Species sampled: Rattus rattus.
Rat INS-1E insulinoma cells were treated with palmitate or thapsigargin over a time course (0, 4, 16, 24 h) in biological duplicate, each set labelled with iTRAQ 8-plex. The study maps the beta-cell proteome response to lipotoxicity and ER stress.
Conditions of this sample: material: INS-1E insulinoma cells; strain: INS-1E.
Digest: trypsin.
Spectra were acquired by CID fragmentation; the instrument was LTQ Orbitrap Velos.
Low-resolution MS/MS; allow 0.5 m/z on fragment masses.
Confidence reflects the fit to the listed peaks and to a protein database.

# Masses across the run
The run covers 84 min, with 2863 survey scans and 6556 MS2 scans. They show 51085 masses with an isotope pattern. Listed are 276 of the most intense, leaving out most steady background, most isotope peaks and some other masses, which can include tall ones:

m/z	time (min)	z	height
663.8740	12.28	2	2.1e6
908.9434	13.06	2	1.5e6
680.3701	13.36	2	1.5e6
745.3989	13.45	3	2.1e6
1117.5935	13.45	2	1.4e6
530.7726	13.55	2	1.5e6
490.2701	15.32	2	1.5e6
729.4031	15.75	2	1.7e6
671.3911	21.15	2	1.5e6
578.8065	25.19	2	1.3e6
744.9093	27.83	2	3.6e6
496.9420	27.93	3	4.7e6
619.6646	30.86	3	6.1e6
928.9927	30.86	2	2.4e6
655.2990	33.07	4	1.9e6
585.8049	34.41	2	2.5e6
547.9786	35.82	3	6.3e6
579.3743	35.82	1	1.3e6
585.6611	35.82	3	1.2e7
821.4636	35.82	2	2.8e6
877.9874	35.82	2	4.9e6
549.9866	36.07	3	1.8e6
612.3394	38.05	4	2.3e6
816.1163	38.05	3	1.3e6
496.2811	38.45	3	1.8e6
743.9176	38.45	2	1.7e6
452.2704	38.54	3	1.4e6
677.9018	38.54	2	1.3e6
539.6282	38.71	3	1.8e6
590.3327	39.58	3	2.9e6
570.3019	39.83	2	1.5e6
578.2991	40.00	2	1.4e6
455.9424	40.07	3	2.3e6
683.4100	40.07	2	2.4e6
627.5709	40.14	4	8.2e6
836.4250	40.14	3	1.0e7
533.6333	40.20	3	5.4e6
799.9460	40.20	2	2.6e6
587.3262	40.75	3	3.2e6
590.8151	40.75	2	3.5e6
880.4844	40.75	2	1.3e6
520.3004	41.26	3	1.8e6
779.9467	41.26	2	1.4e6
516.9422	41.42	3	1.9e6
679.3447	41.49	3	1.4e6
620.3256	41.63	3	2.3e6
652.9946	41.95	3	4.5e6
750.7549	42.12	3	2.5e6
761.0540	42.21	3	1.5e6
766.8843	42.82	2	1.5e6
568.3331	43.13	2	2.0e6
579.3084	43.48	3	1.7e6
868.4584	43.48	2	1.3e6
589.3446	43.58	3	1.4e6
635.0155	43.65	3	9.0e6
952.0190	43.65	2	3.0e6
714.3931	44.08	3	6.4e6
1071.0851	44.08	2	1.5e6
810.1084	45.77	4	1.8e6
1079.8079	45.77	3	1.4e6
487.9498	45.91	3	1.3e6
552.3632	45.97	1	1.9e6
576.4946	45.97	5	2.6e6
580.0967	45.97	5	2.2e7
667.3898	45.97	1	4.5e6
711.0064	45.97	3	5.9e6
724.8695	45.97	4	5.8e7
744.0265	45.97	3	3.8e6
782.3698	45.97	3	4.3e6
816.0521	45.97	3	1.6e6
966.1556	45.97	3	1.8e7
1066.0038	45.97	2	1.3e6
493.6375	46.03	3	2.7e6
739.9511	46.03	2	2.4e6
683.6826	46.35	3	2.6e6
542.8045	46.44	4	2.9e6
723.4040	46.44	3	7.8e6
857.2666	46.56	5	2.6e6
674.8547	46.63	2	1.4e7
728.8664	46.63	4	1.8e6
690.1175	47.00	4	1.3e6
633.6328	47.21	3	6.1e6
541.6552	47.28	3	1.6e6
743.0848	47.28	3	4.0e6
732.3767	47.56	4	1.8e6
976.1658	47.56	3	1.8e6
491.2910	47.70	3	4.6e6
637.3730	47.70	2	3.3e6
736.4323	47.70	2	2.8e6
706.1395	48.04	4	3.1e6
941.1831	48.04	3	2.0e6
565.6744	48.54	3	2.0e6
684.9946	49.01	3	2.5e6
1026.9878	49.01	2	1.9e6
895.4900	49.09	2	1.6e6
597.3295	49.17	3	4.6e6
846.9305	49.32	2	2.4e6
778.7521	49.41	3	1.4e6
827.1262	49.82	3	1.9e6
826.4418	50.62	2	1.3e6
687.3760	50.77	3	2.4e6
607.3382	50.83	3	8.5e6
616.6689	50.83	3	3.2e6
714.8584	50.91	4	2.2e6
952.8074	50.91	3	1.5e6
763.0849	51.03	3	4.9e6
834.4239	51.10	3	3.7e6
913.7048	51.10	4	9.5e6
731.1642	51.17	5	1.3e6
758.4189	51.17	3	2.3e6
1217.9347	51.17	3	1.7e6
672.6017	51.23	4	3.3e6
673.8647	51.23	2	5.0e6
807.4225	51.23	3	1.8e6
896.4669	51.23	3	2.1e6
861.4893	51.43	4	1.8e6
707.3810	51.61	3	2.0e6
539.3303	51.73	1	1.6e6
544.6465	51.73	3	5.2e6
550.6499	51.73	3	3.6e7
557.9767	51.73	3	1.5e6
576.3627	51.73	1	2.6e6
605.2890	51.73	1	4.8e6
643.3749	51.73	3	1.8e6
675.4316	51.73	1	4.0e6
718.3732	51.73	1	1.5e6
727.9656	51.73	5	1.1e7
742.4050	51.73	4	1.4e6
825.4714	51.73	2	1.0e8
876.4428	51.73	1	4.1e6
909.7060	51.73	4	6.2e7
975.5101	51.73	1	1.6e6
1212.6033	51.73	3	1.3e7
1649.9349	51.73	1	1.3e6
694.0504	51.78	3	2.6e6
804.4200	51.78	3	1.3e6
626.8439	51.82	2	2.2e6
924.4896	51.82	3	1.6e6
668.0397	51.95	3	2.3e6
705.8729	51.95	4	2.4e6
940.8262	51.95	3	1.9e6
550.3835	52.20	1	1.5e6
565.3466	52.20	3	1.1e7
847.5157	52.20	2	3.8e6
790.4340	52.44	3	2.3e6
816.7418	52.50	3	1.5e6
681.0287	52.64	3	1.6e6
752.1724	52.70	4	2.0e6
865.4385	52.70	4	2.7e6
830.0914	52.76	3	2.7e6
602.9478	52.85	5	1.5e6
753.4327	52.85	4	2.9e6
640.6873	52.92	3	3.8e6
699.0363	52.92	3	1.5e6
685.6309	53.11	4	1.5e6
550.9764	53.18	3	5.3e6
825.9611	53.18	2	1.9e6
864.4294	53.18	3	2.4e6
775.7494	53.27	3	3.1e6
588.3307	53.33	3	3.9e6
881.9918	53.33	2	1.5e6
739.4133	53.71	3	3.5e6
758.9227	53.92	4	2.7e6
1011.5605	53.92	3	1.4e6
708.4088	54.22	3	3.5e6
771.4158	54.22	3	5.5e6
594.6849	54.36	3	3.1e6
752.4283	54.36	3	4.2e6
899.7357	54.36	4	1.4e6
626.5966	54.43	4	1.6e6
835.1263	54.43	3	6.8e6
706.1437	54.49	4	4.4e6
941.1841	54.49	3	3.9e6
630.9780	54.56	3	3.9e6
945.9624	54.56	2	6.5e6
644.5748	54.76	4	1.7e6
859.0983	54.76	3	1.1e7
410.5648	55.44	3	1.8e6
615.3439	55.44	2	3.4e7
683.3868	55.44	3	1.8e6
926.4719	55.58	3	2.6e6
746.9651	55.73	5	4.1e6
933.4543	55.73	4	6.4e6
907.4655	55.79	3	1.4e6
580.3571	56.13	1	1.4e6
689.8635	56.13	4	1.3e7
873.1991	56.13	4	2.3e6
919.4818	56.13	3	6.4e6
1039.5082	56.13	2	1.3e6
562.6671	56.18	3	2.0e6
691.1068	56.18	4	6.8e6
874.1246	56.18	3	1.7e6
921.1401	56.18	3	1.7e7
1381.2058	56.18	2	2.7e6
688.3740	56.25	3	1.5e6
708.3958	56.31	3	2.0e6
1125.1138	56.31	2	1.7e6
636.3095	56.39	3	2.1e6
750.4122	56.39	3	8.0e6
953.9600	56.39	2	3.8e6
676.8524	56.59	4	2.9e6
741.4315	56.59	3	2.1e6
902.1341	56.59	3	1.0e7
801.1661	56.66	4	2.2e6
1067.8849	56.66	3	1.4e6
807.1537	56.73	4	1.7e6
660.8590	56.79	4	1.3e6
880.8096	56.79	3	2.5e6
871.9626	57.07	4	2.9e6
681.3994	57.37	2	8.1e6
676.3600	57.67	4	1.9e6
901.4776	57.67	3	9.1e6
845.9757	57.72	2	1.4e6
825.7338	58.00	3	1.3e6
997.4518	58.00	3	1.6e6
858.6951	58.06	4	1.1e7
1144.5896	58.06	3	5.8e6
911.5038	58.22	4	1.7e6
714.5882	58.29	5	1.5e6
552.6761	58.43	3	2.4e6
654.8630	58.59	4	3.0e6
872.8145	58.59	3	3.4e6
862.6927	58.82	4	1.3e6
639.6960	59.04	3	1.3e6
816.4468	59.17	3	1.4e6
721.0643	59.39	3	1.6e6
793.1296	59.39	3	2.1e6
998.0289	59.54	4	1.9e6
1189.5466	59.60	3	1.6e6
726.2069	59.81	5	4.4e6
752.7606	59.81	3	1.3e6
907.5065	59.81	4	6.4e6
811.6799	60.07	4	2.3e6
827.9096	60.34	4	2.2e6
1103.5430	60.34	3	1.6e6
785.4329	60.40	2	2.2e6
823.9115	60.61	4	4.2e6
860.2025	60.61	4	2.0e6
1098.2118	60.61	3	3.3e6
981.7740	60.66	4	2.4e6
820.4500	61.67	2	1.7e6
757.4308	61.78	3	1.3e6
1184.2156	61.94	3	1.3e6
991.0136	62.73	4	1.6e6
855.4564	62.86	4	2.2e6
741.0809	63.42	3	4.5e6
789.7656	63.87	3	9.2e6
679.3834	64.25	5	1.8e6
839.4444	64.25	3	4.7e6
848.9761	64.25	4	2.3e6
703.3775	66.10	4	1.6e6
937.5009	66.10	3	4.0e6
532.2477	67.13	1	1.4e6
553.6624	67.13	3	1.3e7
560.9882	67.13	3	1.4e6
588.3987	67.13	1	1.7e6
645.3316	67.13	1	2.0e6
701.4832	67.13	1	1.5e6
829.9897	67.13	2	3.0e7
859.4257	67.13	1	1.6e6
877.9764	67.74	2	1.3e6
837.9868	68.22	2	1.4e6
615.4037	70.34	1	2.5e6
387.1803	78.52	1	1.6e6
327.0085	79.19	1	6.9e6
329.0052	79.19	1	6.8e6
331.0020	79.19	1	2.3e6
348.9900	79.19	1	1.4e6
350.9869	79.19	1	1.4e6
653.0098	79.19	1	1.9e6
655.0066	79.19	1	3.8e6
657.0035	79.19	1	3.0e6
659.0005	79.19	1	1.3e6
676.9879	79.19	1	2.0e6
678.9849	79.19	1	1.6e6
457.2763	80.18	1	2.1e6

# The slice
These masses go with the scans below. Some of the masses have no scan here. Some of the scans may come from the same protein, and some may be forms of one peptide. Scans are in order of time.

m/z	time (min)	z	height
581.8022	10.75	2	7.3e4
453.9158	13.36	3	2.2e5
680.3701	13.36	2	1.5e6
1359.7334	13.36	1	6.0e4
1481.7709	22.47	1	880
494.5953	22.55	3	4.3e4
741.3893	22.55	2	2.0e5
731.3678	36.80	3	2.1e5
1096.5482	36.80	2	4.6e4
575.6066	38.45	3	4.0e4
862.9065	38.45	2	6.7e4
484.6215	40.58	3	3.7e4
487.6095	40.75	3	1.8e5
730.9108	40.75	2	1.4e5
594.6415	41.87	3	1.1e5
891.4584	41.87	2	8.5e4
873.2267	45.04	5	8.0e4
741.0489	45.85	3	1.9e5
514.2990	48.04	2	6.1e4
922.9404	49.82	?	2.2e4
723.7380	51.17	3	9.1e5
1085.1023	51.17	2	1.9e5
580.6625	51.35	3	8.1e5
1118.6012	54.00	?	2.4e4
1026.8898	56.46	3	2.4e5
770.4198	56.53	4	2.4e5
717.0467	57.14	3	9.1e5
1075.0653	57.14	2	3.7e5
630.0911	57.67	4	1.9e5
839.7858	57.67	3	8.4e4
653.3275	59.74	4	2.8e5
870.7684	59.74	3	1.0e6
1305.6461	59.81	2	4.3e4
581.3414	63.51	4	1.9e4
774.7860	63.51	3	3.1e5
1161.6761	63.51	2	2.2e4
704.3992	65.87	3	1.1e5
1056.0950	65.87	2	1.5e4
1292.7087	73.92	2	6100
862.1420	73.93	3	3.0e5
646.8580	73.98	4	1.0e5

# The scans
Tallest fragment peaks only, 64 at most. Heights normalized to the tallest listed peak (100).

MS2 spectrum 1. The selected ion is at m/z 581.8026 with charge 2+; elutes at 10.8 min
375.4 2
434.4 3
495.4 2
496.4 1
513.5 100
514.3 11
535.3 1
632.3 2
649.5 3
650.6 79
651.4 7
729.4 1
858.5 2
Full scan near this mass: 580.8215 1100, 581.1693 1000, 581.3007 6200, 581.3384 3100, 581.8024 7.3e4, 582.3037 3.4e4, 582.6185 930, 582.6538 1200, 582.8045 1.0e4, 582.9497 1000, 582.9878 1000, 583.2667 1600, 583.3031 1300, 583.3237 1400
Interpreted peaks: b1 = 434.4; y5 = 513.5; b3 = 650.6; b3+i = 651.4
Assignment: [iTRAQ8plex]-ETDPGSPR
Estimated confidence: 0.90

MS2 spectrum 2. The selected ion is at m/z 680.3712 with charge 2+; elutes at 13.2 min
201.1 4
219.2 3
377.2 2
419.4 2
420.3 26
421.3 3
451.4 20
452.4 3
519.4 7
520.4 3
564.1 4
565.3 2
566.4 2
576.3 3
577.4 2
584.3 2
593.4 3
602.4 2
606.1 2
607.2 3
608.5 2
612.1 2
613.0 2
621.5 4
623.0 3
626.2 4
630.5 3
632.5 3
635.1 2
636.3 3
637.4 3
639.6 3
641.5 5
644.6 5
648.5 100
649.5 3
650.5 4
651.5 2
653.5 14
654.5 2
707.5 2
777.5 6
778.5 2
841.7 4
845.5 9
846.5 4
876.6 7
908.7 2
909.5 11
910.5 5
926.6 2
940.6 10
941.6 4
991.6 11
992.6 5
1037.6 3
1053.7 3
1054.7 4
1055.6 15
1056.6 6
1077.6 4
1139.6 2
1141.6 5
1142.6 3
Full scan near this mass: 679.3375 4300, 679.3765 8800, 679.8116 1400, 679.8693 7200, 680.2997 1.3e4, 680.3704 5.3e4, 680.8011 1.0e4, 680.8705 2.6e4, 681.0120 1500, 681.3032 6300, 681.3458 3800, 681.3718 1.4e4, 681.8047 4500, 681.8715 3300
Interpreted peaks: b1 = 420.3; y1 = 451.4; y1+i = 452.4; b2 = 519.4; b2+i = 520.4; y2 = 566.4; b3 = 576.3; y3 = 637.4; y5 = 841.7; b6 = 909.5; b6+i = 910.5; y6 = 940.6; y6+i = 941.6
Assignment: [iTRAQ8plex]-DVGM[Oxidation]ADK[iTRAQ8plex]
Estimated confidence: 0.99

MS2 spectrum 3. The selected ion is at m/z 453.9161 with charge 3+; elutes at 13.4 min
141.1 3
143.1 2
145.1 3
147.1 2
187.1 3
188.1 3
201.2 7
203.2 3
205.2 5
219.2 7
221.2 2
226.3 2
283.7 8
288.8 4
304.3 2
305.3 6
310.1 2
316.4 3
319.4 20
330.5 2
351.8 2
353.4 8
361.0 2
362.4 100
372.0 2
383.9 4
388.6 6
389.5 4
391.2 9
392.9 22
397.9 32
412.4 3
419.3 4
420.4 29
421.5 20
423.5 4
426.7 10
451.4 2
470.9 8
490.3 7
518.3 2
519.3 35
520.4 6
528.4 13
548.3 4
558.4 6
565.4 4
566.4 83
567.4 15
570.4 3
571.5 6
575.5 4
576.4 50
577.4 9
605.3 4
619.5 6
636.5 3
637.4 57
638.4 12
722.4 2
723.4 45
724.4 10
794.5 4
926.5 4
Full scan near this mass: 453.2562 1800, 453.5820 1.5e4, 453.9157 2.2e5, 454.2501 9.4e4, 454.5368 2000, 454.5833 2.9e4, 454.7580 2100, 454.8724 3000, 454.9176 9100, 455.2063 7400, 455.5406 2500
Same neutral mass as scan 2, at another charge and at about the same time. Shared peaks include scan 2's b1, b2, b3, y1, y2 and y3.
Interpreted peaks: y2(2+) = 283.7; y3(2+) = 319.4; b4-H2O(2+) = 353.4; b4(2+) = 362.4; y4(2+) = 392.9; b5(2+) = 397.9; b1 = 420.4; y1 = 451.4; y6(2+) = 470.9; b2 = 519.3; b2+i = 520.4; b3-H2O = 558.4; y2 = 566.4; y2+i = 567.4; b3 = 576.4; b3+i = 577.4; y3-H2O = 619.5; y3 = 637.4; y3+i = 638.4; b4 = 723.4; b4+i = 724.4; b5 = 794.5
Assignment: [iTRAQ8plex]-DVGM[Oxidation]ADK[iTRAQ8plex]
Estimated confidence: 0.99

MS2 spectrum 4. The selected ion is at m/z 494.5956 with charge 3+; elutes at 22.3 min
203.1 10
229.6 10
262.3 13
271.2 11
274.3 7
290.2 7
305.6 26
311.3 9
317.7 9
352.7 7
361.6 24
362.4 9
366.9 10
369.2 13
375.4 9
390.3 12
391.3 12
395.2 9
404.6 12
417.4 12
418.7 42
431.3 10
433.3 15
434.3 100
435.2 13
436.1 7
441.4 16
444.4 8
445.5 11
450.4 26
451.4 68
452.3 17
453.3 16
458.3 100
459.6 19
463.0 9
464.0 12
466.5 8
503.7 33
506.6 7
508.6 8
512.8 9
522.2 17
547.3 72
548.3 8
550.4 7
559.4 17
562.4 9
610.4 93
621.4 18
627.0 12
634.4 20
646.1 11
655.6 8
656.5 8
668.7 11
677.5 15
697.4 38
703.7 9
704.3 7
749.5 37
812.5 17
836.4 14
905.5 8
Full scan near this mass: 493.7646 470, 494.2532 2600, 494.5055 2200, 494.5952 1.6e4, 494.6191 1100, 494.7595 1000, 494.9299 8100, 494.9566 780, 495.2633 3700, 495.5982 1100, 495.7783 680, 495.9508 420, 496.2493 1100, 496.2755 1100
Interpreted peaks: y2 = 262.3; b2(2+) = 274.3; b5(2+) = 418.7; b1 = 434.3; b1+i = 435.2; y4 = 458.3; b7-H2O(2+) = 503.7; b7(2+) = 512.8; b2 = 547.3; b2+i = 548.3; y5 = 559.4; b3 = 634.4; b4 = 749.5; b5 = 836.4
Assignment: [iTRAQ8plex]-EISDSSTPVSR
Estimated confidence: 0.99

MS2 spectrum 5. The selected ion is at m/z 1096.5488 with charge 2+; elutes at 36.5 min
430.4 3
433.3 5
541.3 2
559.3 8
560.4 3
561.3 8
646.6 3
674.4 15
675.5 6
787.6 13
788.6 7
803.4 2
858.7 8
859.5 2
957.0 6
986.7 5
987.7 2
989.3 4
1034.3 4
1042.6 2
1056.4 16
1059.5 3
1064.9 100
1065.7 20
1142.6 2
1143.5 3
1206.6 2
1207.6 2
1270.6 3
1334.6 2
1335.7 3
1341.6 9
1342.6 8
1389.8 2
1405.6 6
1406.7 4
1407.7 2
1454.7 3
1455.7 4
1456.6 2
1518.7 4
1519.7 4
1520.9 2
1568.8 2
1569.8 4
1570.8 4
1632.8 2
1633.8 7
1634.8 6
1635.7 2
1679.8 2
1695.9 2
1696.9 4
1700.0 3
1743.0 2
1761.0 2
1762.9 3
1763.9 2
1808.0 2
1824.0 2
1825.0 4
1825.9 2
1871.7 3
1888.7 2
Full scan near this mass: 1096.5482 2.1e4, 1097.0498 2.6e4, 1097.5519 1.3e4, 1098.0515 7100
Interpreted peaks: y4 = 430.4; b1 = 433.3; y5-H2O = 541.3; y5 = 559.3; y5+i = 560.4; b2 = 561.3; a3 = 646.6; b3 or y6 = 674.4; b4 = 787.6; b4+i = 788.6; y7 = 803.4; b5 = 858.7; b5+i = 859.5; b6 = 986.7; b6+i = 987.7; y9-NH3 = 1042.6; y9 = 1059.5; y10 = 1206.6; y10+i = 1207.6; b9 = 1389.8; y12 = 1405.6; y12+i = 1406.7; b11 = 1633.8; b11+i = 1634.8; b12 = 1762.9; b12+i = 1763.9
Assignment: [iTRAQ8plex]-QQLIAQM[Oxidation]QQEDEGRPT
Estimated confidence: 0.99

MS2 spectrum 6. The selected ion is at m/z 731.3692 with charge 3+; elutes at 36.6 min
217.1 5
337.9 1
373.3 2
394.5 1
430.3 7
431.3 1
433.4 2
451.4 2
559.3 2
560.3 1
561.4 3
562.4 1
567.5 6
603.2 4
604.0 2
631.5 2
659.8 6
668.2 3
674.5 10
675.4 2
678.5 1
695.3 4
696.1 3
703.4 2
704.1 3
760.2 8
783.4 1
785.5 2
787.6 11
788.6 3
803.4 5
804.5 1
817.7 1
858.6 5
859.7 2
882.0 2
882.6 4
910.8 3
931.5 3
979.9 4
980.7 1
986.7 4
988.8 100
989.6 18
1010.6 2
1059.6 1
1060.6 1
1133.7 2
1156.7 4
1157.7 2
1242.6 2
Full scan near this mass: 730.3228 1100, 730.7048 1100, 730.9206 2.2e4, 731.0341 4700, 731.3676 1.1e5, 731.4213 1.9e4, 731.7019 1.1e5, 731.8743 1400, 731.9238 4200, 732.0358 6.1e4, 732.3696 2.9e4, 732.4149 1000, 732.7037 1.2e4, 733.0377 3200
Same neutral mass as scan 5, in a different charge state and at about the same time. The peaks in common include scan 5's b2, b4, b5, b6, y4, y5, y7 and y9.
Interpreted peaks: y2 = 217.1; y4 = 430.3; y4+i = 431.3; b1 = 433.4; y5 = 559.3; y5+i = 560.3; b2 = 561.4; b2+i = 562.4; b3 or y6 = 674.5; y12(2+) = 703.4; b4 = 787.6; b4+i = 788.6; y7 = 803.4; y7+i = 804.5; b5 = 858.6; b5+i = 859.7; b13(2+) = 910.8; y8 = 931.5; b6 = 986.7; b14(2+) = 988.8; y9 = 1059.6; y9+i = 1060.6; b7 = 1133.7
Assignment: [iTRAQ8plex]-QQLIAQM[Oxidation]QQEDEGRPT
Estimated confidence: 0.99

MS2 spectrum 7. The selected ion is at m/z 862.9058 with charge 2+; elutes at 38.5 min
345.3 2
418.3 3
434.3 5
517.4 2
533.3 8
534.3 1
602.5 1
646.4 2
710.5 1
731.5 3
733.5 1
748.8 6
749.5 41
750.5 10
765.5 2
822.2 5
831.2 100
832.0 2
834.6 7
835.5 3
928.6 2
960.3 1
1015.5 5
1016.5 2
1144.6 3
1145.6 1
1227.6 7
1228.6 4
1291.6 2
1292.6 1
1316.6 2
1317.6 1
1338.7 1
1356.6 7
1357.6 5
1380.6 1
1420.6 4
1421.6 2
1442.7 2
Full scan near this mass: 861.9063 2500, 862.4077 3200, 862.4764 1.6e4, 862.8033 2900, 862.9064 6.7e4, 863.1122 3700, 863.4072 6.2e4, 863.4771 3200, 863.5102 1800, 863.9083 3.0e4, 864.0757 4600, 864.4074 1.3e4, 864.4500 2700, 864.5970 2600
Interpreted peaks: y3 = 345.3; b1 = 434.3; y6 = 765.5; y8 = 1015.5; y8+i = 1016.5; y9 = 1144.6; y9+i = 1145.6; y10 = 1291.6; y10+i = 1292.6
Assignment: [iTRAQ8plex]-EM[Oxidation]ESYYQEIGR
Estimated confidence: 0.90

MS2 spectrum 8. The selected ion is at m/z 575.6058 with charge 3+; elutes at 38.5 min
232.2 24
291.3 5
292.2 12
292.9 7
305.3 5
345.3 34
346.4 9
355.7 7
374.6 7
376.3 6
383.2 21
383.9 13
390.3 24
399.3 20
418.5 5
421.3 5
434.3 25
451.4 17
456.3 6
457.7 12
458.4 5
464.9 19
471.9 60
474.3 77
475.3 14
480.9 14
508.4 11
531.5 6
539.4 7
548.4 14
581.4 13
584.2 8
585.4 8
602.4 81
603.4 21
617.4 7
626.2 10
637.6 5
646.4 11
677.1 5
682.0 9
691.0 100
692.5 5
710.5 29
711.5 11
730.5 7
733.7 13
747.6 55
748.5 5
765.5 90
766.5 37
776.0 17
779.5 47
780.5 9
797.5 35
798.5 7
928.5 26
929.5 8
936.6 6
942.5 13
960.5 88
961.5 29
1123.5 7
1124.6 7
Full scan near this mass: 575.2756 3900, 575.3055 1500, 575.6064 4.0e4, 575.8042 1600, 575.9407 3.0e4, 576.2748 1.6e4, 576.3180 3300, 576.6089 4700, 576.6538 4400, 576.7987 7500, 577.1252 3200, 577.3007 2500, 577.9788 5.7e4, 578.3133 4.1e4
The same neutral mass as scan 7, at another charge and at about the same time. The peaks in common include that scan's b1, y3 and y6.
Interpreted peaks: y2 = 232.2; y3 = 345.3; y6(2+) = 383.2; b4(2+) = 399.3; b1 = 434.3; y7(2+) = 464.9; b5-H2O(2+) = 471.9; y4 = 474.3; y4+i = 475.3; b5(2+) = 480.9; y8(2+) = 508.4; b2 = 581.4; y5-NH3 = 585.4; y5 = 602.4; y5+i = 603.4; b7-H2O(2+) = 617.4; b7(2+) = 626.2; y10(2+) = 646.4; b8-H2O(2+) = 682.0; b8(2+) = 691.0; b3 = 710.5; b3+i = 711.5; b9(2+) = 747.6; y6 = 765.5; y6+i = 766.5; b10(2+) = 776.0; b4-H2O = 779.5; b4-H2O+i = 780.5; b4 = 797.5; b4+i = 798.5; y7 = 928.5; y7+i = 929.5; b5-H2O = 942.5; b5 = 960.5; b5+i = 961.5; b6 = 1123.5
Assignment: [iTRAQ8plex]-EM[Oxidation]ESYYQEIGR
Estimated confidence: 0.99

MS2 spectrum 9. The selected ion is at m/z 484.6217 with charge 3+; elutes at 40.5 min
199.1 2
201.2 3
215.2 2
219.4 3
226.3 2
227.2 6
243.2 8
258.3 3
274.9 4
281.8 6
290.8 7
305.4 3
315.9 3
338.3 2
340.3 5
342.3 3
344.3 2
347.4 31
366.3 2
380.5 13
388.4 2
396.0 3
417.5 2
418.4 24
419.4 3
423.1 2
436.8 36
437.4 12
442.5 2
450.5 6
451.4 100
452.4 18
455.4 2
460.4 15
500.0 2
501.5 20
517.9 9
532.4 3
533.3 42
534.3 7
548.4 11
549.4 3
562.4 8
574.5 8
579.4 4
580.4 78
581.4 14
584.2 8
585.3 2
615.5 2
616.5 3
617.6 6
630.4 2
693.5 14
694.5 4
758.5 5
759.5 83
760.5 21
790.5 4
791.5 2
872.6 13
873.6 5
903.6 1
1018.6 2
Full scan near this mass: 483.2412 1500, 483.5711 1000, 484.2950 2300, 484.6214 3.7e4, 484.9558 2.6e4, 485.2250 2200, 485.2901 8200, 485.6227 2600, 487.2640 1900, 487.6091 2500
Interpreted peaks: y2(2+) = 290.8; y3(2+) = 347.4; b4(2+) = 380.5; b1 = 418.4; b1+i = 419.4; b5(2+) = 436.8; y1 = 451.4; y1+i = 452.4; y5(2+) = 460.4; b6(2+) = 501.5; y6(2+) = 517.9; b2 = 533.3; b2+i = 534.3; y2-H2O = 562.4; y2 = 580.4; y2+i = 581.4; y3 = 693.5; y3+i = 694.5; b4 = 759.5; b4+i = 760.5; b5 = 872.6; b5+i = 873.6
Assignment: [iTRAQ8plex]-LDPELEK[iTRAQ8plex]
Estimated confidence: 0.80
Other contenders: [iTRAQ8plex]-IDPELEK[iTRAQ8plex] (prob. 0.20)
These differ only by I and L, which have the same mass.

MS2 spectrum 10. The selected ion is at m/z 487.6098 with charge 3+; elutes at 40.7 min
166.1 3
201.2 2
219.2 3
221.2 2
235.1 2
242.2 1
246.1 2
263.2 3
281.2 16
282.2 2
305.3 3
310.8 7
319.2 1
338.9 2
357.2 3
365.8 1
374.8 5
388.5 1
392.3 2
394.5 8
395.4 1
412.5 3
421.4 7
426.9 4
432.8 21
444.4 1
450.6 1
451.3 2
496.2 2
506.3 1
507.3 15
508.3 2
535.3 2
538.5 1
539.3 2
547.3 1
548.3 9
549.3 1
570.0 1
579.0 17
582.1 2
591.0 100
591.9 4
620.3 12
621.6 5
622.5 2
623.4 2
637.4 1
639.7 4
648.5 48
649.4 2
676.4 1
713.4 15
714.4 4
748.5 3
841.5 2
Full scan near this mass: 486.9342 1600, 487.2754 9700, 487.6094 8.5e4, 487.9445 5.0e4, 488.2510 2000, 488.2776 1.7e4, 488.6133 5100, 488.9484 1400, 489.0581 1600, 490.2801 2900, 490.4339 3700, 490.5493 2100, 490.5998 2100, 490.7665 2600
Interpreted peaks: y1 = 166.1; y2-H2O = 263.2; y2 = 281.2; y3(2+) = 357.2; b4(2+) = 374.8; y4(2+) = 421.4; b2 = 507.3; b2+i = 508.3; b5(2+) = 591.0; b3 = 620.3; b6(2+) = 648.5; y3 = 713.4; y3+i = 714.4; b4 = 748.5; y4 = 841.5
Assignment: [iTRAQ8plex]-SDLQK[iTRAQ8plex]DF
Estimated confidence: 0.99

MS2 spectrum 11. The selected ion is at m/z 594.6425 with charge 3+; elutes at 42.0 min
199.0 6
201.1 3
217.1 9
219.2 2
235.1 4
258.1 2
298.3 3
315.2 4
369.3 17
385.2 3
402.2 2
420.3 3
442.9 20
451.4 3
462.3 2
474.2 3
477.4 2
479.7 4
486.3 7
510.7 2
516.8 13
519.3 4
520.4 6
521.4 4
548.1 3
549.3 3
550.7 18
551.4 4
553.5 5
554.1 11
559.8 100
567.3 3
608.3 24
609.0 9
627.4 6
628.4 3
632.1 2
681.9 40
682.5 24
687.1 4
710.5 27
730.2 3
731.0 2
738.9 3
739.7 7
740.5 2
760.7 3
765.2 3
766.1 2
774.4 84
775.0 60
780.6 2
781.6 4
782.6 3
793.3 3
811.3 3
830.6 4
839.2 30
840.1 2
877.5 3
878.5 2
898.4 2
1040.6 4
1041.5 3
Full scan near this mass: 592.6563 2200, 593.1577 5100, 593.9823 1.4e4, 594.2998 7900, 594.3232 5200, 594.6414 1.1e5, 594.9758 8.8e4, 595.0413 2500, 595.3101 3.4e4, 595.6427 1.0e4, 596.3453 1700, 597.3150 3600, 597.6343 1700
Interpreted peaks: y2-H2O = 217.1; y2 = 235.1; b1(2+) = 369.3; y4-H2O = 402.2; y4 = 420.3; b2(2+) = 442.9; b4(2+) = 550.7; y5 = 567.3; b5(2+) = 608.3; b6(2+) = 681.9; b7(2+) = 710.5; b8(2+) = 774.4; y7 = 811.3; b9(2+) = 839.2; y8 = 898.4
Assignment: [iTRAQ8plex]-K[iTRAQ8plex]FSEDFGQES
Estimated confidence: 0.99

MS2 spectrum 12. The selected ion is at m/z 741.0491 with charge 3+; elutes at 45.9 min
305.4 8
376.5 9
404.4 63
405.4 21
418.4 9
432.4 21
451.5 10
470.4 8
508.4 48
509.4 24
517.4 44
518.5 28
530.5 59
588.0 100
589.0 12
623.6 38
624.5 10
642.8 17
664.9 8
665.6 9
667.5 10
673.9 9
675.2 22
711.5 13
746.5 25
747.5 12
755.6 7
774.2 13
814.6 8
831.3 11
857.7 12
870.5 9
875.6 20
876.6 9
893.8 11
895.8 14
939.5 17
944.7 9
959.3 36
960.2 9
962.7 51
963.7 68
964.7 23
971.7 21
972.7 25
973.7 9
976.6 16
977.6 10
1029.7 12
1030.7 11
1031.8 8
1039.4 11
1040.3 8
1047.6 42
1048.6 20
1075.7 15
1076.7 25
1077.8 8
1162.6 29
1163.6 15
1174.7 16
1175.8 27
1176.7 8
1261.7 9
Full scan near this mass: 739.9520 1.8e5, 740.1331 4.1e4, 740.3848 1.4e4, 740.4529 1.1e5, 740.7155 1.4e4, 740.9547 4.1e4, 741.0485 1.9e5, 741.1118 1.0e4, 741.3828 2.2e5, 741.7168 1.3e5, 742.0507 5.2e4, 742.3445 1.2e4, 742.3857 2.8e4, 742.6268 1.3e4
Interpreted peaks: b1 = 418.4; y4 = 432.4; b6(2+) = 530.5; b7(2+) = 588.0; b8(2+) = 623.6; y7 = 746.5; y7+i = 747.5; b11(2+) = 774.2; b4-NH3 = 814.6; b12(2+) = 831.3; y8 = 875.6; y8+i = 876.6; b13(2+) = 895.8; b5 = 944.7; b15-H2O(2+) = 971.7; y9 = 976.6; y9+i = 977.6; y10 = 1047.6; y10+i = 1048.6; y11 = 1162.6; y11+i = 1163.6; b7 = 1174.7
Assignment: [iTRAQ8plex]-LQRELDDATEANEGLSR
Estimated confidence: 0.99

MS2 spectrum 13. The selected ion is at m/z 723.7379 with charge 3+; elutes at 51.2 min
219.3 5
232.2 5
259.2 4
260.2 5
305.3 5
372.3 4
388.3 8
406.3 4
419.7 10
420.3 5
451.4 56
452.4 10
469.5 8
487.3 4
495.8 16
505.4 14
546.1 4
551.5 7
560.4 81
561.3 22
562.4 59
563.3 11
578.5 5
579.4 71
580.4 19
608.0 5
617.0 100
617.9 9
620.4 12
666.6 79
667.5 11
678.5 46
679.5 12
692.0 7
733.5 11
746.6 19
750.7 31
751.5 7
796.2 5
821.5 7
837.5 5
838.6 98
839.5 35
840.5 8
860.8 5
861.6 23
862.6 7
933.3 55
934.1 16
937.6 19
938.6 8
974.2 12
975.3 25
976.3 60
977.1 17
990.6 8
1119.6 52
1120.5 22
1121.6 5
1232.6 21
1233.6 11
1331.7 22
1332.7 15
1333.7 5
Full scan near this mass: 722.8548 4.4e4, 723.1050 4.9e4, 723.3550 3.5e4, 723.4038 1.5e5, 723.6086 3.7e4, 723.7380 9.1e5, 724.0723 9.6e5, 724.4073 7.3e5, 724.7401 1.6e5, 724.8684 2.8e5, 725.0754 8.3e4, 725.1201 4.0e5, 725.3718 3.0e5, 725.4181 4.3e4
Interpreted peaks: b1 = 406.3; y4(2+) = 419.7; y1 = 451.4; y1+i = 452.4; y5(2+) = 469.5; b6(2+) = 495.8; b2 = 505.4; b7-H2O(2+) = 551.5; b7(2+) = 560.4; y2-NH3 = 562.4; y2-NH3+i = 563.3; y2 = 579.4; y2+i = 580.4; b8-H2O(2+) = 608.0; b8(2+) = 617.0; b3 = 620.4; b9(2+) = 666.6; y3 = 678.5; y3+i = 679.5; b4 = 733.5; b10(2+) = 746.6; b11(2+) = 796.2; y4-NH3 = 821.5; y4 = 838.6; y4+i = 839.5; b5 = 861.6; b5+i = 862.6; y5 = 937.6; y5+i = 938.6; b6 = 990.6; b7 = 1119.6; b7+i = 1120.5; b8 = 1232.6; b8+i = 1233.6; b9 = 1331.7; b9+i = 1332.7
Assignment: [iTRAQ8plex]-TVDLQEELVC[Carbamidomethyl]VQK[iTRAQ8plex]
Estimated confidence: 0.99

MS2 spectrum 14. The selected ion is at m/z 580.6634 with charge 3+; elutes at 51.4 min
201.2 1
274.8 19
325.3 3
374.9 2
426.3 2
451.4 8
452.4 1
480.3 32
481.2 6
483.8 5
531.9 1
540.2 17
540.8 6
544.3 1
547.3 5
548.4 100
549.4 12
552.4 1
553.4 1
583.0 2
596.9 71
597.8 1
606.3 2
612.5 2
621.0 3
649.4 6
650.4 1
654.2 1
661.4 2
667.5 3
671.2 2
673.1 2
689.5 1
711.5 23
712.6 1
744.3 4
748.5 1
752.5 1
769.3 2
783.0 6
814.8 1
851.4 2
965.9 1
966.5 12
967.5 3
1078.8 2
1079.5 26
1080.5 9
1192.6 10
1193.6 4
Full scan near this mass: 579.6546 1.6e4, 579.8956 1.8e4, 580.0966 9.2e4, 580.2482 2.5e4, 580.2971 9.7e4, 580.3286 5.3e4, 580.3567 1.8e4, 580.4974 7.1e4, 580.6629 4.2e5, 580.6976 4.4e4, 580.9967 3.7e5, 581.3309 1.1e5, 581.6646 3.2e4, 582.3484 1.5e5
Interpreted peaks: y2(2+) = 274.8; y1 = 451.4; y1+i = 452.4; b5(2+) = 483.8; b6(2+) = 540.2; y2 = 548.4; y2+i = 549.4; b7(2+) = 596.9; b4 = 851.4; b5 = 966.5; b5+i = 967.5; b6 = 1079.5; b6+i = 1080.5; b7 = 1192.6; b7+i = 1193.6
Assignment: [iTRAQ8plex]-DW[Dioxidation]NVDLIPK[iTRAQ8plex]
Estimated confidence: 0.70
Other contenders: other (prob. 0.30)

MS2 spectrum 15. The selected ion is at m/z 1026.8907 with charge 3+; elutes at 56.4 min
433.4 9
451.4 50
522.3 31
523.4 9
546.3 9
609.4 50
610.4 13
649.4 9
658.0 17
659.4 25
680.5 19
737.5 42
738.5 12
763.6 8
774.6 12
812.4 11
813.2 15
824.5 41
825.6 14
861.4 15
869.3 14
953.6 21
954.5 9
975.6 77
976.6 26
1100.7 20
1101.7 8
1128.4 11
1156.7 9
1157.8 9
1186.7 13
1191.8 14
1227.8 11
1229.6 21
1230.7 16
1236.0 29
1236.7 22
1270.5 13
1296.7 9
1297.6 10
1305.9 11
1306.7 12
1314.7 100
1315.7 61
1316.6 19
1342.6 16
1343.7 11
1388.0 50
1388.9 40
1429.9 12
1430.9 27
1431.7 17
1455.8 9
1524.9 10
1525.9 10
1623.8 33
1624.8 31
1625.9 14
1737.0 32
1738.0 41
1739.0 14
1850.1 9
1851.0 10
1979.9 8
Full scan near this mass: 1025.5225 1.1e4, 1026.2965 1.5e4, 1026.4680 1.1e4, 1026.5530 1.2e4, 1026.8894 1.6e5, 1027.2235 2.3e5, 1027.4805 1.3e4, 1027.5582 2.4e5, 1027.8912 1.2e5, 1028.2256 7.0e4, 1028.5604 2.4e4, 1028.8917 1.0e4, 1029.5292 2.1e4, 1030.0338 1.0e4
Interpreted peaks: b1 or y1-H2O = 433.4; y1 = 451.4; y2 = 522.3; y2+i = 523.4; b2 = 546.3; y3 = 609.4; y3+i = 610.4; b9(2+) = 658.0; b3 = 659.4; y4 = 680.5; y5 = 737.5; y5+i = 738.5; b4 = 774.6; b12(2+) = 812.4; y6 = 824.5; y6+i = 825.6; b5 = 861.4; b13(2+) = 869.3; y7 = 953.6; y7+i = 954.5; b6 = 975.6; b6+i = 976.6; y8 = 1100.7; y8+i = 1101.7; b17(2+) = 1128.4; b8 = 1186.7; y9 = 1229.6; y9+i = 1230.7; b20(2+) = 1236.0; b9-H2O = 1296.7; b9-NH3 = 1297.6; b22-H2O(2+) = 1305.9; b9 or b22(2+) = 1314.7; y10 = 1342.6; y10+i = 1343.7; y11 = 1455.8; b11 = 1524.9; b11+i = 1525.9; b12 = 1623.8; b12+i = 1624.8; b13 = 1737.0; b13+i = 1738.0; b14 = 1850.1; b14+i = 1851.0
Assignment: [iTRAQ8plex]-QLIDSNPNQPLVILEM[Oxidation]ESGASAK[iTRAQ8plex]
Estimated confidence: 0.99

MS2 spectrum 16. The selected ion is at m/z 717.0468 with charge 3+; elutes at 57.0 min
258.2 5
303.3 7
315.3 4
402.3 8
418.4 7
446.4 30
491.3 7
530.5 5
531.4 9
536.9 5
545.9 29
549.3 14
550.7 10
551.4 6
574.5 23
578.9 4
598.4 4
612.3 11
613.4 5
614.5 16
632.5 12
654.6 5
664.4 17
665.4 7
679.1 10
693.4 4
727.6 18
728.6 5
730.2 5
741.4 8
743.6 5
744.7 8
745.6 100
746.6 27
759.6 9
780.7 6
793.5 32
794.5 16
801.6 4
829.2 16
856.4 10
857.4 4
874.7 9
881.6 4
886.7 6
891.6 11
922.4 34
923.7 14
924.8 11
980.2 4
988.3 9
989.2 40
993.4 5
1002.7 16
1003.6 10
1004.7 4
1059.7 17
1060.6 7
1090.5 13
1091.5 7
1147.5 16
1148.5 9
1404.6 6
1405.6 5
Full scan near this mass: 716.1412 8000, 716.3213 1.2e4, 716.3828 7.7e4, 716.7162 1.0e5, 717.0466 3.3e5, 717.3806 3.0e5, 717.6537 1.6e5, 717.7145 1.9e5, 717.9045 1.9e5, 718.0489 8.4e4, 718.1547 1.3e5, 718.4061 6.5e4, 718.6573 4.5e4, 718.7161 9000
Interpreted peaks: y2 = 303.3; y3 = 402.3; b1 = 418.4; b2 = 531.4; y9-H2O(2+) = 536.9; y9(2+) = 545.9; y4 = 549.3; y10(2+) = 574.5; b8(2+) = 578.9; b3-H2O or b9(2+) = 614.5; b3 = 632.5; y11(2+) = 654.6; y5 = 664.4; y5+i = 665.4; b10(2+) = 679.1; b4-H2O = 727.6; b4-H2O+i = 728.6; b11(2+) = 743.6; b4 = 745.6; b4+i = 746.6; y13(2+) = 759.6; y6 = 793.5; y6+i = 794.5; b13(2+) = 874.7; y7 = 922.4; b15(2+) = 988.3; y8 = 993.4; b6 = 1002.7; b6+i = 1003.6; b7 = 1059.7; b7+i = 1060.6; y9 = 1090.5; y9+i = 1091.5; y10 = 1147.5; y10+i = 1148.5; y12 = 1404.6; y12+i = 1405.6
Assignment: [iTRAQ8plex]-LLTLPC[Carbamidomethyl]GPAEEDFVQR
Estimated confidence: 0.99

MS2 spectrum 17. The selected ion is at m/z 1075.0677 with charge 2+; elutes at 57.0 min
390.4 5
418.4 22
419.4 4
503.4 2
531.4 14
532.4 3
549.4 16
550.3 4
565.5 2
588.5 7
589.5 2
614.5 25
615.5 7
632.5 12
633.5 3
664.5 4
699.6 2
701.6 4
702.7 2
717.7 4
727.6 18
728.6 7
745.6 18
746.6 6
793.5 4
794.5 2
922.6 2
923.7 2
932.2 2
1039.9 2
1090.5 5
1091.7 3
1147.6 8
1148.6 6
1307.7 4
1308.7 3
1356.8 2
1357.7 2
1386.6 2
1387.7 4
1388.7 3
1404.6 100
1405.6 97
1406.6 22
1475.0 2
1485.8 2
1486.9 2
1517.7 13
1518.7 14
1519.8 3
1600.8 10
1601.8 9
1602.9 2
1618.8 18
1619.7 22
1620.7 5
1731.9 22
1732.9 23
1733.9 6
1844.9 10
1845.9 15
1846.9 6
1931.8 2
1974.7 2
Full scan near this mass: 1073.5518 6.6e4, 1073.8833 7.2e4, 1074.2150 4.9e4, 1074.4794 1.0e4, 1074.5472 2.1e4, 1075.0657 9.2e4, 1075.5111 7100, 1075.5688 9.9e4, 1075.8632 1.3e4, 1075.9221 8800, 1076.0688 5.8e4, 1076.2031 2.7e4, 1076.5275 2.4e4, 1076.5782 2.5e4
Same neutral mass as scan 16, at another charge and at about the same time. The peaks in common include scan 16's b3, b4, y4, y5, y6, y9, y10 and y12.
Interpreted peaks: a1 = 390.4; b1 = 418.4; b1+i = 419.4; a2 = 503.4; b2 = 531.4; b2+i = 532.4; y4 = 549.4; y4+i = 550.3; b3-H2O = 614.5; b3-H2O+i = 615.5; b3 = 632.5; b3+i = 633.5; y5 = 664.5; a4 = 717.7; b4-H2O = 727.6; b4-H2O+i = 728.6; b4 = 745.6; b4+i = 746.6; y6 = 793.5; y6+i = 794.5; y9 = 1090.5; y9+i = 1091.7; y10 = 1147.6; y10+i = 1148.6; y11 = 1307.7; y11+i = 1308.7; b10 = 1356.8; b10+i = 1357.7; y12-H2O = 1386.6; y12-NH3 = 1387.7; y12-NH3+i = 1388.7; y12 = 1404.6; y12+i = 1405.6; b11 = 1485.8; b11+i = 1486.9; y13 = 1517.7; y13+i = 1518.7; b12 = 1600.8; y14 = 1618.8; y14+i = 1619.7; y15 = 1731.9; y15+i = 1732.9
Assignment: [iTRAQ8plex]-LLTLPC[Carbamidomethyl]GPAEEDFVQR
Estimated confidence: 0.99

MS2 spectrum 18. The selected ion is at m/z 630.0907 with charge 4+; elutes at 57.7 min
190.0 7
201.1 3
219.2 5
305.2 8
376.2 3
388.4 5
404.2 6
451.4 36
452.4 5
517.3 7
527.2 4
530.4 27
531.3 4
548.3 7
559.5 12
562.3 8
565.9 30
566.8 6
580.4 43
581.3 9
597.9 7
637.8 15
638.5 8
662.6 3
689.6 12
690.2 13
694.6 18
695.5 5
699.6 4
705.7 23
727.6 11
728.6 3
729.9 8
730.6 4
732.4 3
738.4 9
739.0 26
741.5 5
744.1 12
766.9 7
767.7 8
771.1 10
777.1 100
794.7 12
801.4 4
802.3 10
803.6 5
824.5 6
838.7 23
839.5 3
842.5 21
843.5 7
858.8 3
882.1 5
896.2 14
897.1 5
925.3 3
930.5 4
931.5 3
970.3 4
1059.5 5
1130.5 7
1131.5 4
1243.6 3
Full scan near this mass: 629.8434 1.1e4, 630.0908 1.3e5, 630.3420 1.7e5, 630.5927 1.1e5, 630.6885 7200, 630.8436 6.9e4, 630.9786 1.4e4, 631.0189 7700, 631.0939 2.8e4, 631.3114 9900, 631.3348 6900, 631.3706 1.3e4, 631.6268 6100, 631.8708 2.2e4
Interpreted peaks: b1 = 190.0; b2 = 305.2; a3 = 376.2; b3 = 404.2; y1 = 451.4; y1+i = 452.4; b8(2+) or y8(3+) = 530.4; b11(3+) = 559.5; y2-H2O = 562.3; b9(2+) = 565.9; y2 = 580.4; y2+i = 581.3; y5(2+) = 637.8; y6(2+) = 694.6; y12(3+) = 705.7; y3 = 727.6; y3+i = 728.6; y7(2+) = 729.9; y14(3+) = 777.1; y8(2+) = 794.7; b6 = 802.3; y4-H2O = 824.5; b11(2+) = 838.7; y4 = 842.5; y4+i = 843.5; y9(2+) = 858.8; b12(2+) = 896.2; b7 = 930.5; b8 = 1059.5; b9 = 1130.5; b9+i = 1131.5; b10 = 1243.6
Assignment: [Acetyl]-M[Oxidation]DVERLQEALK[iTRAQ8plex]DFEK[iTRAQ8plex]
Estimated confidence: 0.99

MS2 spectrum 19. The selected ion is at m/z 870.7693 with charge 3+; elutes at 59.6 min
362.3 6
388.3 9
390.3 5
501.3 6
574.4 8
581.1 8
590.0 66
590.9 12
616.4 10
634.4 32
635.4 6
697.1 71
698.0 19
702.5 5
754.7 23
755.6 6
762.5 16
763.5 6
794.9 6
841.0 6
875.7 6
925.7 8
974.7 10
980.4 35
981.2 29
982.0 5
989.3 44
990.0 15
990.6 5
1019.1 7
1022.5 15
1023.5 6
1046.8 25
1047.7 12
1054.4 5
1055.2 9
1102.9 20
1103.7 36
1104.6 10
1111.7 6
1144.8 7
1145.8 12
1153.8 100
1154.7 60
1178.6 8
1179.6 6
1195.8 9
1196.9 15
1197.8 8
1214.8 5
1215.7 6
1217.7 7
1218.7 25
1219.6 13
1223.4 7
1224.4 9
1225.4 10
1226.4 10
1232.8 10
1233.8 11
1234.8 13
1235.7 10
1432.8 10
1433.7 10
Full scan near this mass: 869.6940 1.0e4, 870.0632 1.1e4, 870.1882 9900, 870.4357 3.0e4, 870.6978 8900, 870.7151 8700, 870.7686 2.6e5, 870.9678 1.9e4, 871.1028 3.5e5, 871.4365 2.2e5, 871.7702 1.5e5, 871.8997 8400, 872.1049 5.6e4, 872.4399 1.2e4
Interpreted peaks: y3 = 390.3; b2-H2O = 501.3; y5 = 574.4; y9(2+) = 590.0; b3-H2O = 616.4; b3 = 634.4; b3+i = 635.4; y11(2+) = 697.1; y6 = 702.5; y12(2+) = 754.7; b4 = 762.5; b4+i = 763.5; b11(2+) = 794.9; y14(2+) = 875.7; b6 = 974.7; y16(2+) = 989.3; b14(2+) = 1019.1; y8 = 1022.5; y8+i = 1023.5; y17(2+) = 1046.8; b15(2+) = 1054.4; b7 = 1103.7; b7+i = 1104.6; b17-H2O(2+) = 1145.8; y9 = 1178.6; y9+i = 1179.6; b8 or b18(2+) = 1218.7; b10 = 1432.8; b10+i = 1433.7
Assignment: [iTRAQ8plex]-TLDQVLEDVDRC[Carbamidomethyl]C[Carbamidomethyl]QALSQR
Estimated confidence: 0.99

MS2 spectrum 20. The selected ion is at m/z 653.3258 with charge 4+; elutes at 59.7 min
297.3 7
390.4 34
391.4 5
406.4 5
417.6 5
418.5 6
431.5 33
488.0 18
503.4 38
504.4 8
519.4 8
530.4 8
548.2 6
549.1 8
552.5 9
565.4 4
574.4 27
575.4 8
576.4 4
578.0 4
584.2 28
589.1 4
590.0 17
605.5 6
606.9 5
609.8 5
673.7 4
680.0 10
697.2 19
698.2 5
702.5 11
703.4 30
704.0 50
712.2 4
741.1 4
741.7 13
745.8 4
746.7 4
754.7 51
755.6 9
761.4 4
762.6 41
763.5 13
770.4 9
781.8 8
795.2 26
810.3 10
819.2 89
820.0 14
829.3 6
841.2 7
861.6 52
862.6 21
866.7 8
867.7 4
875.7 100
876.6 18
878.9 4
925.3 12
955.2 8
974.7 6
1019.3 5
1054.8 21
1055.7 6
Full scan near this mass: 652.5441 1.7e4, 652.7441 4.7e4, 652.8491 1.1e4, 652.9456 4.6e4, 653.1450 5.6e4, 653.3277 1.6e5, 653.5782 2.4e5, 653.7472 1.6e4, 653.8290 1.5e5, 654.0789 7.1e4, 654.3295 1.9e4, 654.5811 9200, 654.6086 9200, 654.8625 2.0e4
Same neutral mass as scan 19, at another charge and at about the same time. Shared peaks include that scan's b15(2+), y3, y5, y6, y9(2+), y11(2+), y12(2+) and y14(2+).
Interpreted peaks: y3 = 390.4; y3+i = 391.4; b1 = 406.4; b6(2+) = 488.0; y4 = 503.4; y4+i = 504.4; b2 = 519.4; b7(2+) = 552.5; y5 = 574.4; y5+i = 575.4; y14(3+) = 584.2; y9(2+) = 590.0; y11(2+) = 697.2; y6 = 702.5; y12(2+) = 754.7; b4 = 762.6; b4+i = 763.5; b11(2+) = 795.2; y13(2+) = 819.2; b5 = 861.6; y14(2+) = 875.7; y15(2+) = 925.3; b13(2+) = 955.2; b6 = 974.7; b14(2+) = 1019.3; b15(2+) = 1054.8
Assignment: [iTRAQ8plex]-TLDQVLEDVDRC[Carbamidomethyl]C[Carbamidomethyl]QALSQR
Estimated confidence: 0.99

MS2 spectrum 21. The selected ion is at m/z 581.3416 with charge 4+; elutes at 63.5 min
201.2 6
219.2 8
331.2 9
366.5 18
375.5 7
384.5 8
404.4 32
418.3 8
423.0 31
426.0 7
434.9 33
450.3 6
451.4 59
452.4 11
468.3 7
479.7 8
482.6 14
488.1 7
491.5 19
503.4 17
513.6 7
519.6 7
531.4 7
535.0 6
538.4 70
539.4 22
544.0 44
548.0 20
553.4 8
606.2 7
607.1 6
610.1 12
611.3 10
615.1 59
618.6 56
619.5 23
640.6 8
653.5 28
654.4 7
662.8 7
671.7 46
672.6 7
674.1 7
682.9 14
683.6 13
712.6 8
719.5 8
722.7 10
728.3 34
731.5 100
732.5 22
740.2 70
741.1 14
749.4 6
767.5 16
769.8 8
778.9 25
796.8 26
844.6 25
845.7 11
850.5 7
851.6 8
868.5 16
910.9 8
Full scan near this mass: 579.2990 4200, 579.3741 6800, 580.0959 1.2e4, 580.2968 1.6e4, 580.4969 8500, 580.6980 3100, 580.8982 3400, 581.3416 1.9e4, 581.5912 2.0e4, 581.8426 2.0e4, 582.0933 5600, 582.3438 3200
Interpreted peaks: b4(2+) = 366.5; y4(2+) = 384.5; b1 = 404.4; b5(2+) = 423.0; y5(2+) = 434.9; y1 = 451.4; y1+i = 452.4; y6(2+) = 491.5; b2 = 503.4; y2 = 538.4; y2+i = 539.4; y7(2+) = 548.0; y9-H2O(2+) = 610.1; b9(2+) = 615.1; b3 or y9(2+) = 618.6; y3 = 653.5; y3+i = 654.4; b10(2+) = 671.7; y10(2+) = 682.9; b11(2+) = 728.3; b4 = 731.5; b4+i = 732.5; y11(2+) = 740.2; y4-H2O = 749.4; y4 = 767.5; b12-H2O(2+) = 769.8; b12(2+) = 778.9; y12(2+) = 796.8; b5 = 844.6; b5+i = 845.7; y5-H2O = 850.5; y5 = 868.5; y14(2+) = 910.9
Assignment: [iTRAQ8plex]-VVDLLNQAALITNDSK[iTRAQ8plex]
Estimated confidence: 0.99

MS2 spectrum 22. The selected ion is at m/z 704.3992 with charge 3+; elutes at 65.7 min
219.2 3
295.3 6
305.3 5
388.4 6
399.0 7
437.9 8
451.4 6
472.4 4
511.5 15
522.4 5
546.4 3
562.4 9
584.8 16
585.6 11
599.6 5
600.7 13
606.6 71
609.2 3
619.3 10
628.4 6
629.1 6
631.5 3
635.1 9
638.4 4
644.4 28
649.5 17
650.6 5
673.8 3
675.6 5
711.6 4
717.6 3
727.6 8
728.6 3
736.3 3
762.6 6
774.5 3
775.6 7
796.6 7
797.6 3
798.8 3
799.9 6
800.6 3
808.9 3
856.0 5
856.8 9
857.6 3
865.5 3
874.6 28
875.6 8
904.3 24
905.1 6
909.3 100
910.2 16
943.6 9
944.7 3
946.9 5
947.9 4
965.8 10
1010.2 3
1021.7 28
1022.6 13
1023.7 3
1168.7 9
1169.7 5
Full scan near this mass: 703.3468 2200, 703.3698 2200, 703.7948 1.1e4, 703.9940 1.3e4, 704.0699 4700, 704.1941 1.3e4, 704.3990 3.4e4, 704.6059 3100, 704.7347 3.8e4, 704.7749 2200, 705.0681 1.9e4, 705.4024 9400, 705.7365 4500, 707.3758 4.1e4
Interpreted peaks: y2 = 295.3; b5(2+) = 437.9; y5(2+) = 472.4; b6(2+) = 511.5; b7(2+) = 584.8; y7(2+) or b8-H2O(2+) = 619.3; y3 = 727.6; y3+i = 728.6; b4 = 775.6; b5 = 874.6; b5+i = 875.6; b10(2+) = 909.3; y5 = 943.6; y5+i = 944.7; b11(2+) = 965.8; b6 = 1021.7; b6+i = 1022.6; b7 = 1168.7; b7+i = 1169.7
Assignment: [iTRAQ8plex]-LLDEVFFSEK[iTRAQ8plex]IY
Estimated confidence: 0.99

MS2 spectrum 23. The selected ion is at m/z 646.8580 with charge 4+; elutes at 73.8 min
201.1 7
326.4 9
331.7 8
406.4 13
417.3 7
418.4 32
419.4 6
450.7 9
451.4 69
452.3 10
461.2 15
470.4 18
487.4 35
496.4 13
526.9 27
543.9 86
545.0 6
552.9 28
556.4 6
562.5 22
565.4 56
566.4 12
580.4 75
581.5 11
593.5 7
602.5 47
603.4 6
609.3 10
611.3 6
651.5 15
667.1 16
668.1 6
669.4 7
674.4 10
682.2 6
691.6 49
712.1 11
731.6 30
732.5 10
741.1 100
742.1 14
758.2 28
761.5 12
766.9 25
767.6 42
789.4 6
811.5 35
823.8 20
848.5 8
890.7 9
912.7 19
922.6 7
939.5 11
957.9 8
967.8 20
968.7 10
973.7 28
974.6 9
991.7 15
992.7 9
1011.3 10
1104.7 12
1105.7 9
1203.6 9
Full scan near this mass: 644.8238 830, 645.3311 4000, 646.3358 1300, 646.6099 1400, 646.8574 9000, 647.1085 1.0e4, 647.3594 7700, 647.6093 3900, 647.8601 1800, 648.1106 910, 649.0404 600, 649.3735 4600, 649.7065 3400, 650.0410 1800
Interpreted peaks: y3(2+) = 326.4; y4(2+) = 406.4; b1 = 418.4; b1+i = 419.4; y1 = 451.4; y1+i = 452.3; y5(2+) = 470.4; y6(2+) = 526.9; b7(2+) = 552.9; y7(2+) or y2-H2O = 562.5; b2 = 565.4; b2+i = 566.4; y2 = 580.4; y2+i = 581.5; b8-H2O(2+) = 593.5; b8(2+) = 602.5; y3 = 651.5; b9(2+) = 667.1; y9(2+) = 691.6; b10(2+) = 731.6; y10(2+) = 741.1; b11-H2O(2+) = 758.2; b4 = 761.5; b11(2+) = 766.9; y4 = 811.5; b12(2+) = 823.8; b5 = 890.7; y13(2+) = 912.7; y5-NH3 = 922.6; y5 = 939.5; b14(2+) = 967.8; b6-H2O = 973.7; b6-H2O+i = 974.6; b6 = 991.7; b6+i = 992.7; b7 = 1104.7; b7+i = 1105.7; b8 = 1203.6
Assignment: [iTRAQ8plex]-IFPVETLVEEAIQC[Carbamidomethyl]AEK[iTRAQ8plex]
Estimated confidence: 0.99

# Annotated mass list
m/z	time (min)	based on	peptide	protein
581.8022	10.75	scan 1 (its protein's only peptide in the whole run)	[iTRAQ8plex]-ETDPGSPR	Hdlbp (rests on one peptide)
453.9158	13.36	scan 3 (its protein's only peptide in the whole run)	[iTRAQ8plex]-DVGM[Oxidation]ADK[iTRAQ8plex]	Dctn4 (rests on one peptide)
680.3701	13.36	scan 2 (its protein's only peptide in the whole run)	[iTRAQ8plex]-DVGM[Oxidation]ADK[iTRAQ8plex]	Dctn4 (rests on one peptide)
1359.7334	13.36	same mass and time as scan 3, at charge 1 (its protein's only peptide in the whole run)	[iTRAQ8plex]-DVGM[Oxidation]ADK[iTRAQ8plex]	Dctn4 (rests on one peptide)
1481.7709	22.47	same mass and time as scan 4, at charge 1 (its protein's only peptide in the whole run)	[iTRAQ8plex]-EISDSSTPVSR	Uggt1 (rests on one peptide)
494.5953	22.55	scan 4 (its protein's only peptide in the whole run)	[iTRAQ8plex]-EISDSSTPVSR	Uggt1 (rests on one peptide)
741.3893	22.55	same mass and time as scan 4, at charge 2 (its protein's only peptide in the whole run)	[iTRAQ8plex]-EISDSSTPVSR	Uggt1 (rests on one peptide)
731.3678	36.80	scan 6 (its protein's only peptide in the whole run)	[iTRAQ8plex]-QQLIAQM[Oxidation]QQEDEGRPT	Dnajc17 (rests on one peptide)
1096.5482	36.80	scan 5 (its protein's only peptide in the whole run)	[iTRAQ8plex]-QQLIAQM[Oxidation]QQEDEGRPT	Dnajc17 (rests on one peptide)
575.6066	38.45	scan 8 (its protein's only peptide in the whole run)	[iTRAQ8plex]-EM[Oxidation]ESYYQEIGR	Wrn (rests on one peptide)
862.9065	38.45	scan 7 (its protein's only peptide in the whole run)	[iTRAQ8plex]-EM[Oxidation]ESYYQEIGR	Wrn (rests on one peptide)
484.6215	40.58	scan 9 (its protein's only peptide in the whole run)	[iTRAQ8plex]-LDPELEK[iTRAQ8plex] (I or L uncertain)	Chd5 (rests on one peptide)
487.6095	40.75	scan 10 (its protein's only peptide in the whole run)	[iTRAQ8plex]-SDLQK[iTRAQ8plex]DF	Prim1 (rests on one peptide)
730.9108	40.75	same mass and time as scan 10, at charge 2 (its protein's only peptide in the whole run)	[iTRAQ8plex]-SDLQK[iTRAQ8plex]DF	Prim1 (rests on one peptide)
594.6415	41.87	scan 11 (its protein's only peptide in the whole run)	[iTRAQ8plex]-K[iTRAQ8plex]FSEDFGQES	Vps4a (rests on one peptide)
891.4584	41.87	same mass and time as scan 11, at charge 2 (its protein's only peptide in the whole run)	[iTRAQ8plex]-K[iTRAQ8plex]FSEDFGQES	Vps4a (rests on one peptide)
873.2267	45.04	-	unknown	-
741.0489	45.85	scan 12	[iTRAQ8plex]-LQRELDDATEANEGLSR	Myh10
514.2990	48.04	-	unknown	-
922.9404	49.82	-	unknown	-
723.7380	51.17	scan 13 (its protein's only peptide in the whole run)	[iTRAQ8plex]-TVDLQEELVC[Carbamidomethyl]VQK[iTRAQ8plex]	Golgb1 (rests on one peptide)
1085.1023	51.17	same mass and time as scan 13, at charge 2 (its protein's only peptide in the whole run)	[iTRAQ8plex]-TVDLQEELVC[Carbamidomethyl]VQK[iTRAQ8plex]	Golgb1 (rests on one peptide)
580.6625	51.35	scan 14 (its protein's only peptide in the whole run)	[iTRAQ8plex]-DW[Dioxidation]NVDLIPK[iTRAQ8plex] (uncertain)	Gdi2 (or a close relative), if the peptide is right (rests on one peptide)
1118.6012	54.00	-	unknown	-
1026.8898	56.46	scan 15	[iTRAQ8plex]-QLIDSNPNQPLVILEM[Oxidation]ESGASAK[iTRAQ8plex]	Aars1
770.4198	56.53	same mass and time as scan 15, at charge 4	[iTRAQ8plex]-QLIDSNPNQPLVILEM[Oxidation]ESGASAK[iTRAQ8plex]	Aars1
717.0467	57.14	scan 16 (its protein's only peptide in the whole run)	[iTRAQ8plex]-LLTLPC[Carbamidomethyl]GPAEEDFVQR	Mrps9 (rests on one peptide)
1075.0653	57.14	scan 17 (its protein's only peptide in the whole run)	[iTRAQ8plex]-LLTLPC[Carbamidomethyl]GPAEEDFVQR	Mrps9 (rests on one peptide)
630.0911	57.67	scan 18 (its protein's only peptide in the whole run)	[Acetyl]-M[Oxidation]DVERLQEALK[iTRAQ8plex]DFEK[iTRAQ8plex]	Ppp4r2 (rests on one peptide)
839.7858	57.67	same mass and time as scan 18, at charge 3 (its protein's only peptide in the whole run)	[Acetyl]-M[Oxidation]DVERLQEALK[iTRAQ8plex]DFEK[iTRAQ8plex]	Ppp4r2 (rests on one peptide)
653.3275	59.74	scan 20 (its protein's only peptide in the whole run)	[iTRAQ8plex]-TLDQVLEDVDRC[Carbamidomethyl]C[Carbamidomethyl]QALSQR	Mtx2 (rests on one peptide)
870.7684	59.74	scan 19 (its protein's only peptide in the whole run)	[iTRAQ8plex]-TLDQVLEDVDRC[Carbamidomethyl]C[Carbamidomethyl]QALSQR	Mtx2 (rests on one peptide)
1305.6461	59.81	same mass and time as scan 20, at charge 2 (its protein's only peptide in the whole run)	[iTRAQ8plex]-TLDQVLEDVDRC[Carbamidomethyl]C[Carbamidomethyl]QALSQR	Mtx2 (rests on one peptide)
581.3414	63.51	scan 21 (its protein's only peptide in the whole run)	[iTRAQ8plex]-VVDLLNQAALITNDSK[iTRAQ8plex]	Sympk (rests on one peptide)
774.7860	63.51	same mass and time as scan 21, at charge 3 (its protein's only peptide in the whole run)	[iTRAQ8plex]-VVDLLNQAALITNDSK[iTRAQ8plex]	Sympk (rests on one peptide)
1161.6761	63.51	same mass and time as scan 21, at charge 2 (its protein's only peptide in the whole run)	[iTRAQ8plex]-VVDLLNQAALITNDSK[iTRAQ8plex]	Sympk (rests on one peptide)
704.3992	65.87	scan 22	[iTRAQ8plex]-LLDEVFFSEK[iTRAQ8plex]IY	Psma4
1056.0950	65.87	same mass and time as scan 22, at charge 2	[iTRAQ8plex]-LLDEVFFSEK[iTRAQ8plex]IY	Psma4
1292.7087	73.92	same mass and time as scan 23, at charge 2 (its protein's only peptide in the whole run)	[iTRAQ8plex]-IFPVETLVEEAIQC[Carbamidomethyl]AEK[iTRAQ8plex]	Echs1 (rests on one peptide)
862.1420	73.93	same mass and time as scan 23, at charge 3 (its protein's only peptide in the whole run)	[iTRAQ8plex]-IFPVETLVEEAIQC[Carbamidomethyl]AEK[iTRAQ8plex]	Echs1 (rests on one peptide)
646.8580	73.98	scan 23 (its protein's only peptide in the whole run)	[iTRAQ8plex]-IFPVETLVEEAIQC[Carbamidomethyl]AEK[iTRAQ8plex]	Echs1 (rests on one peptide)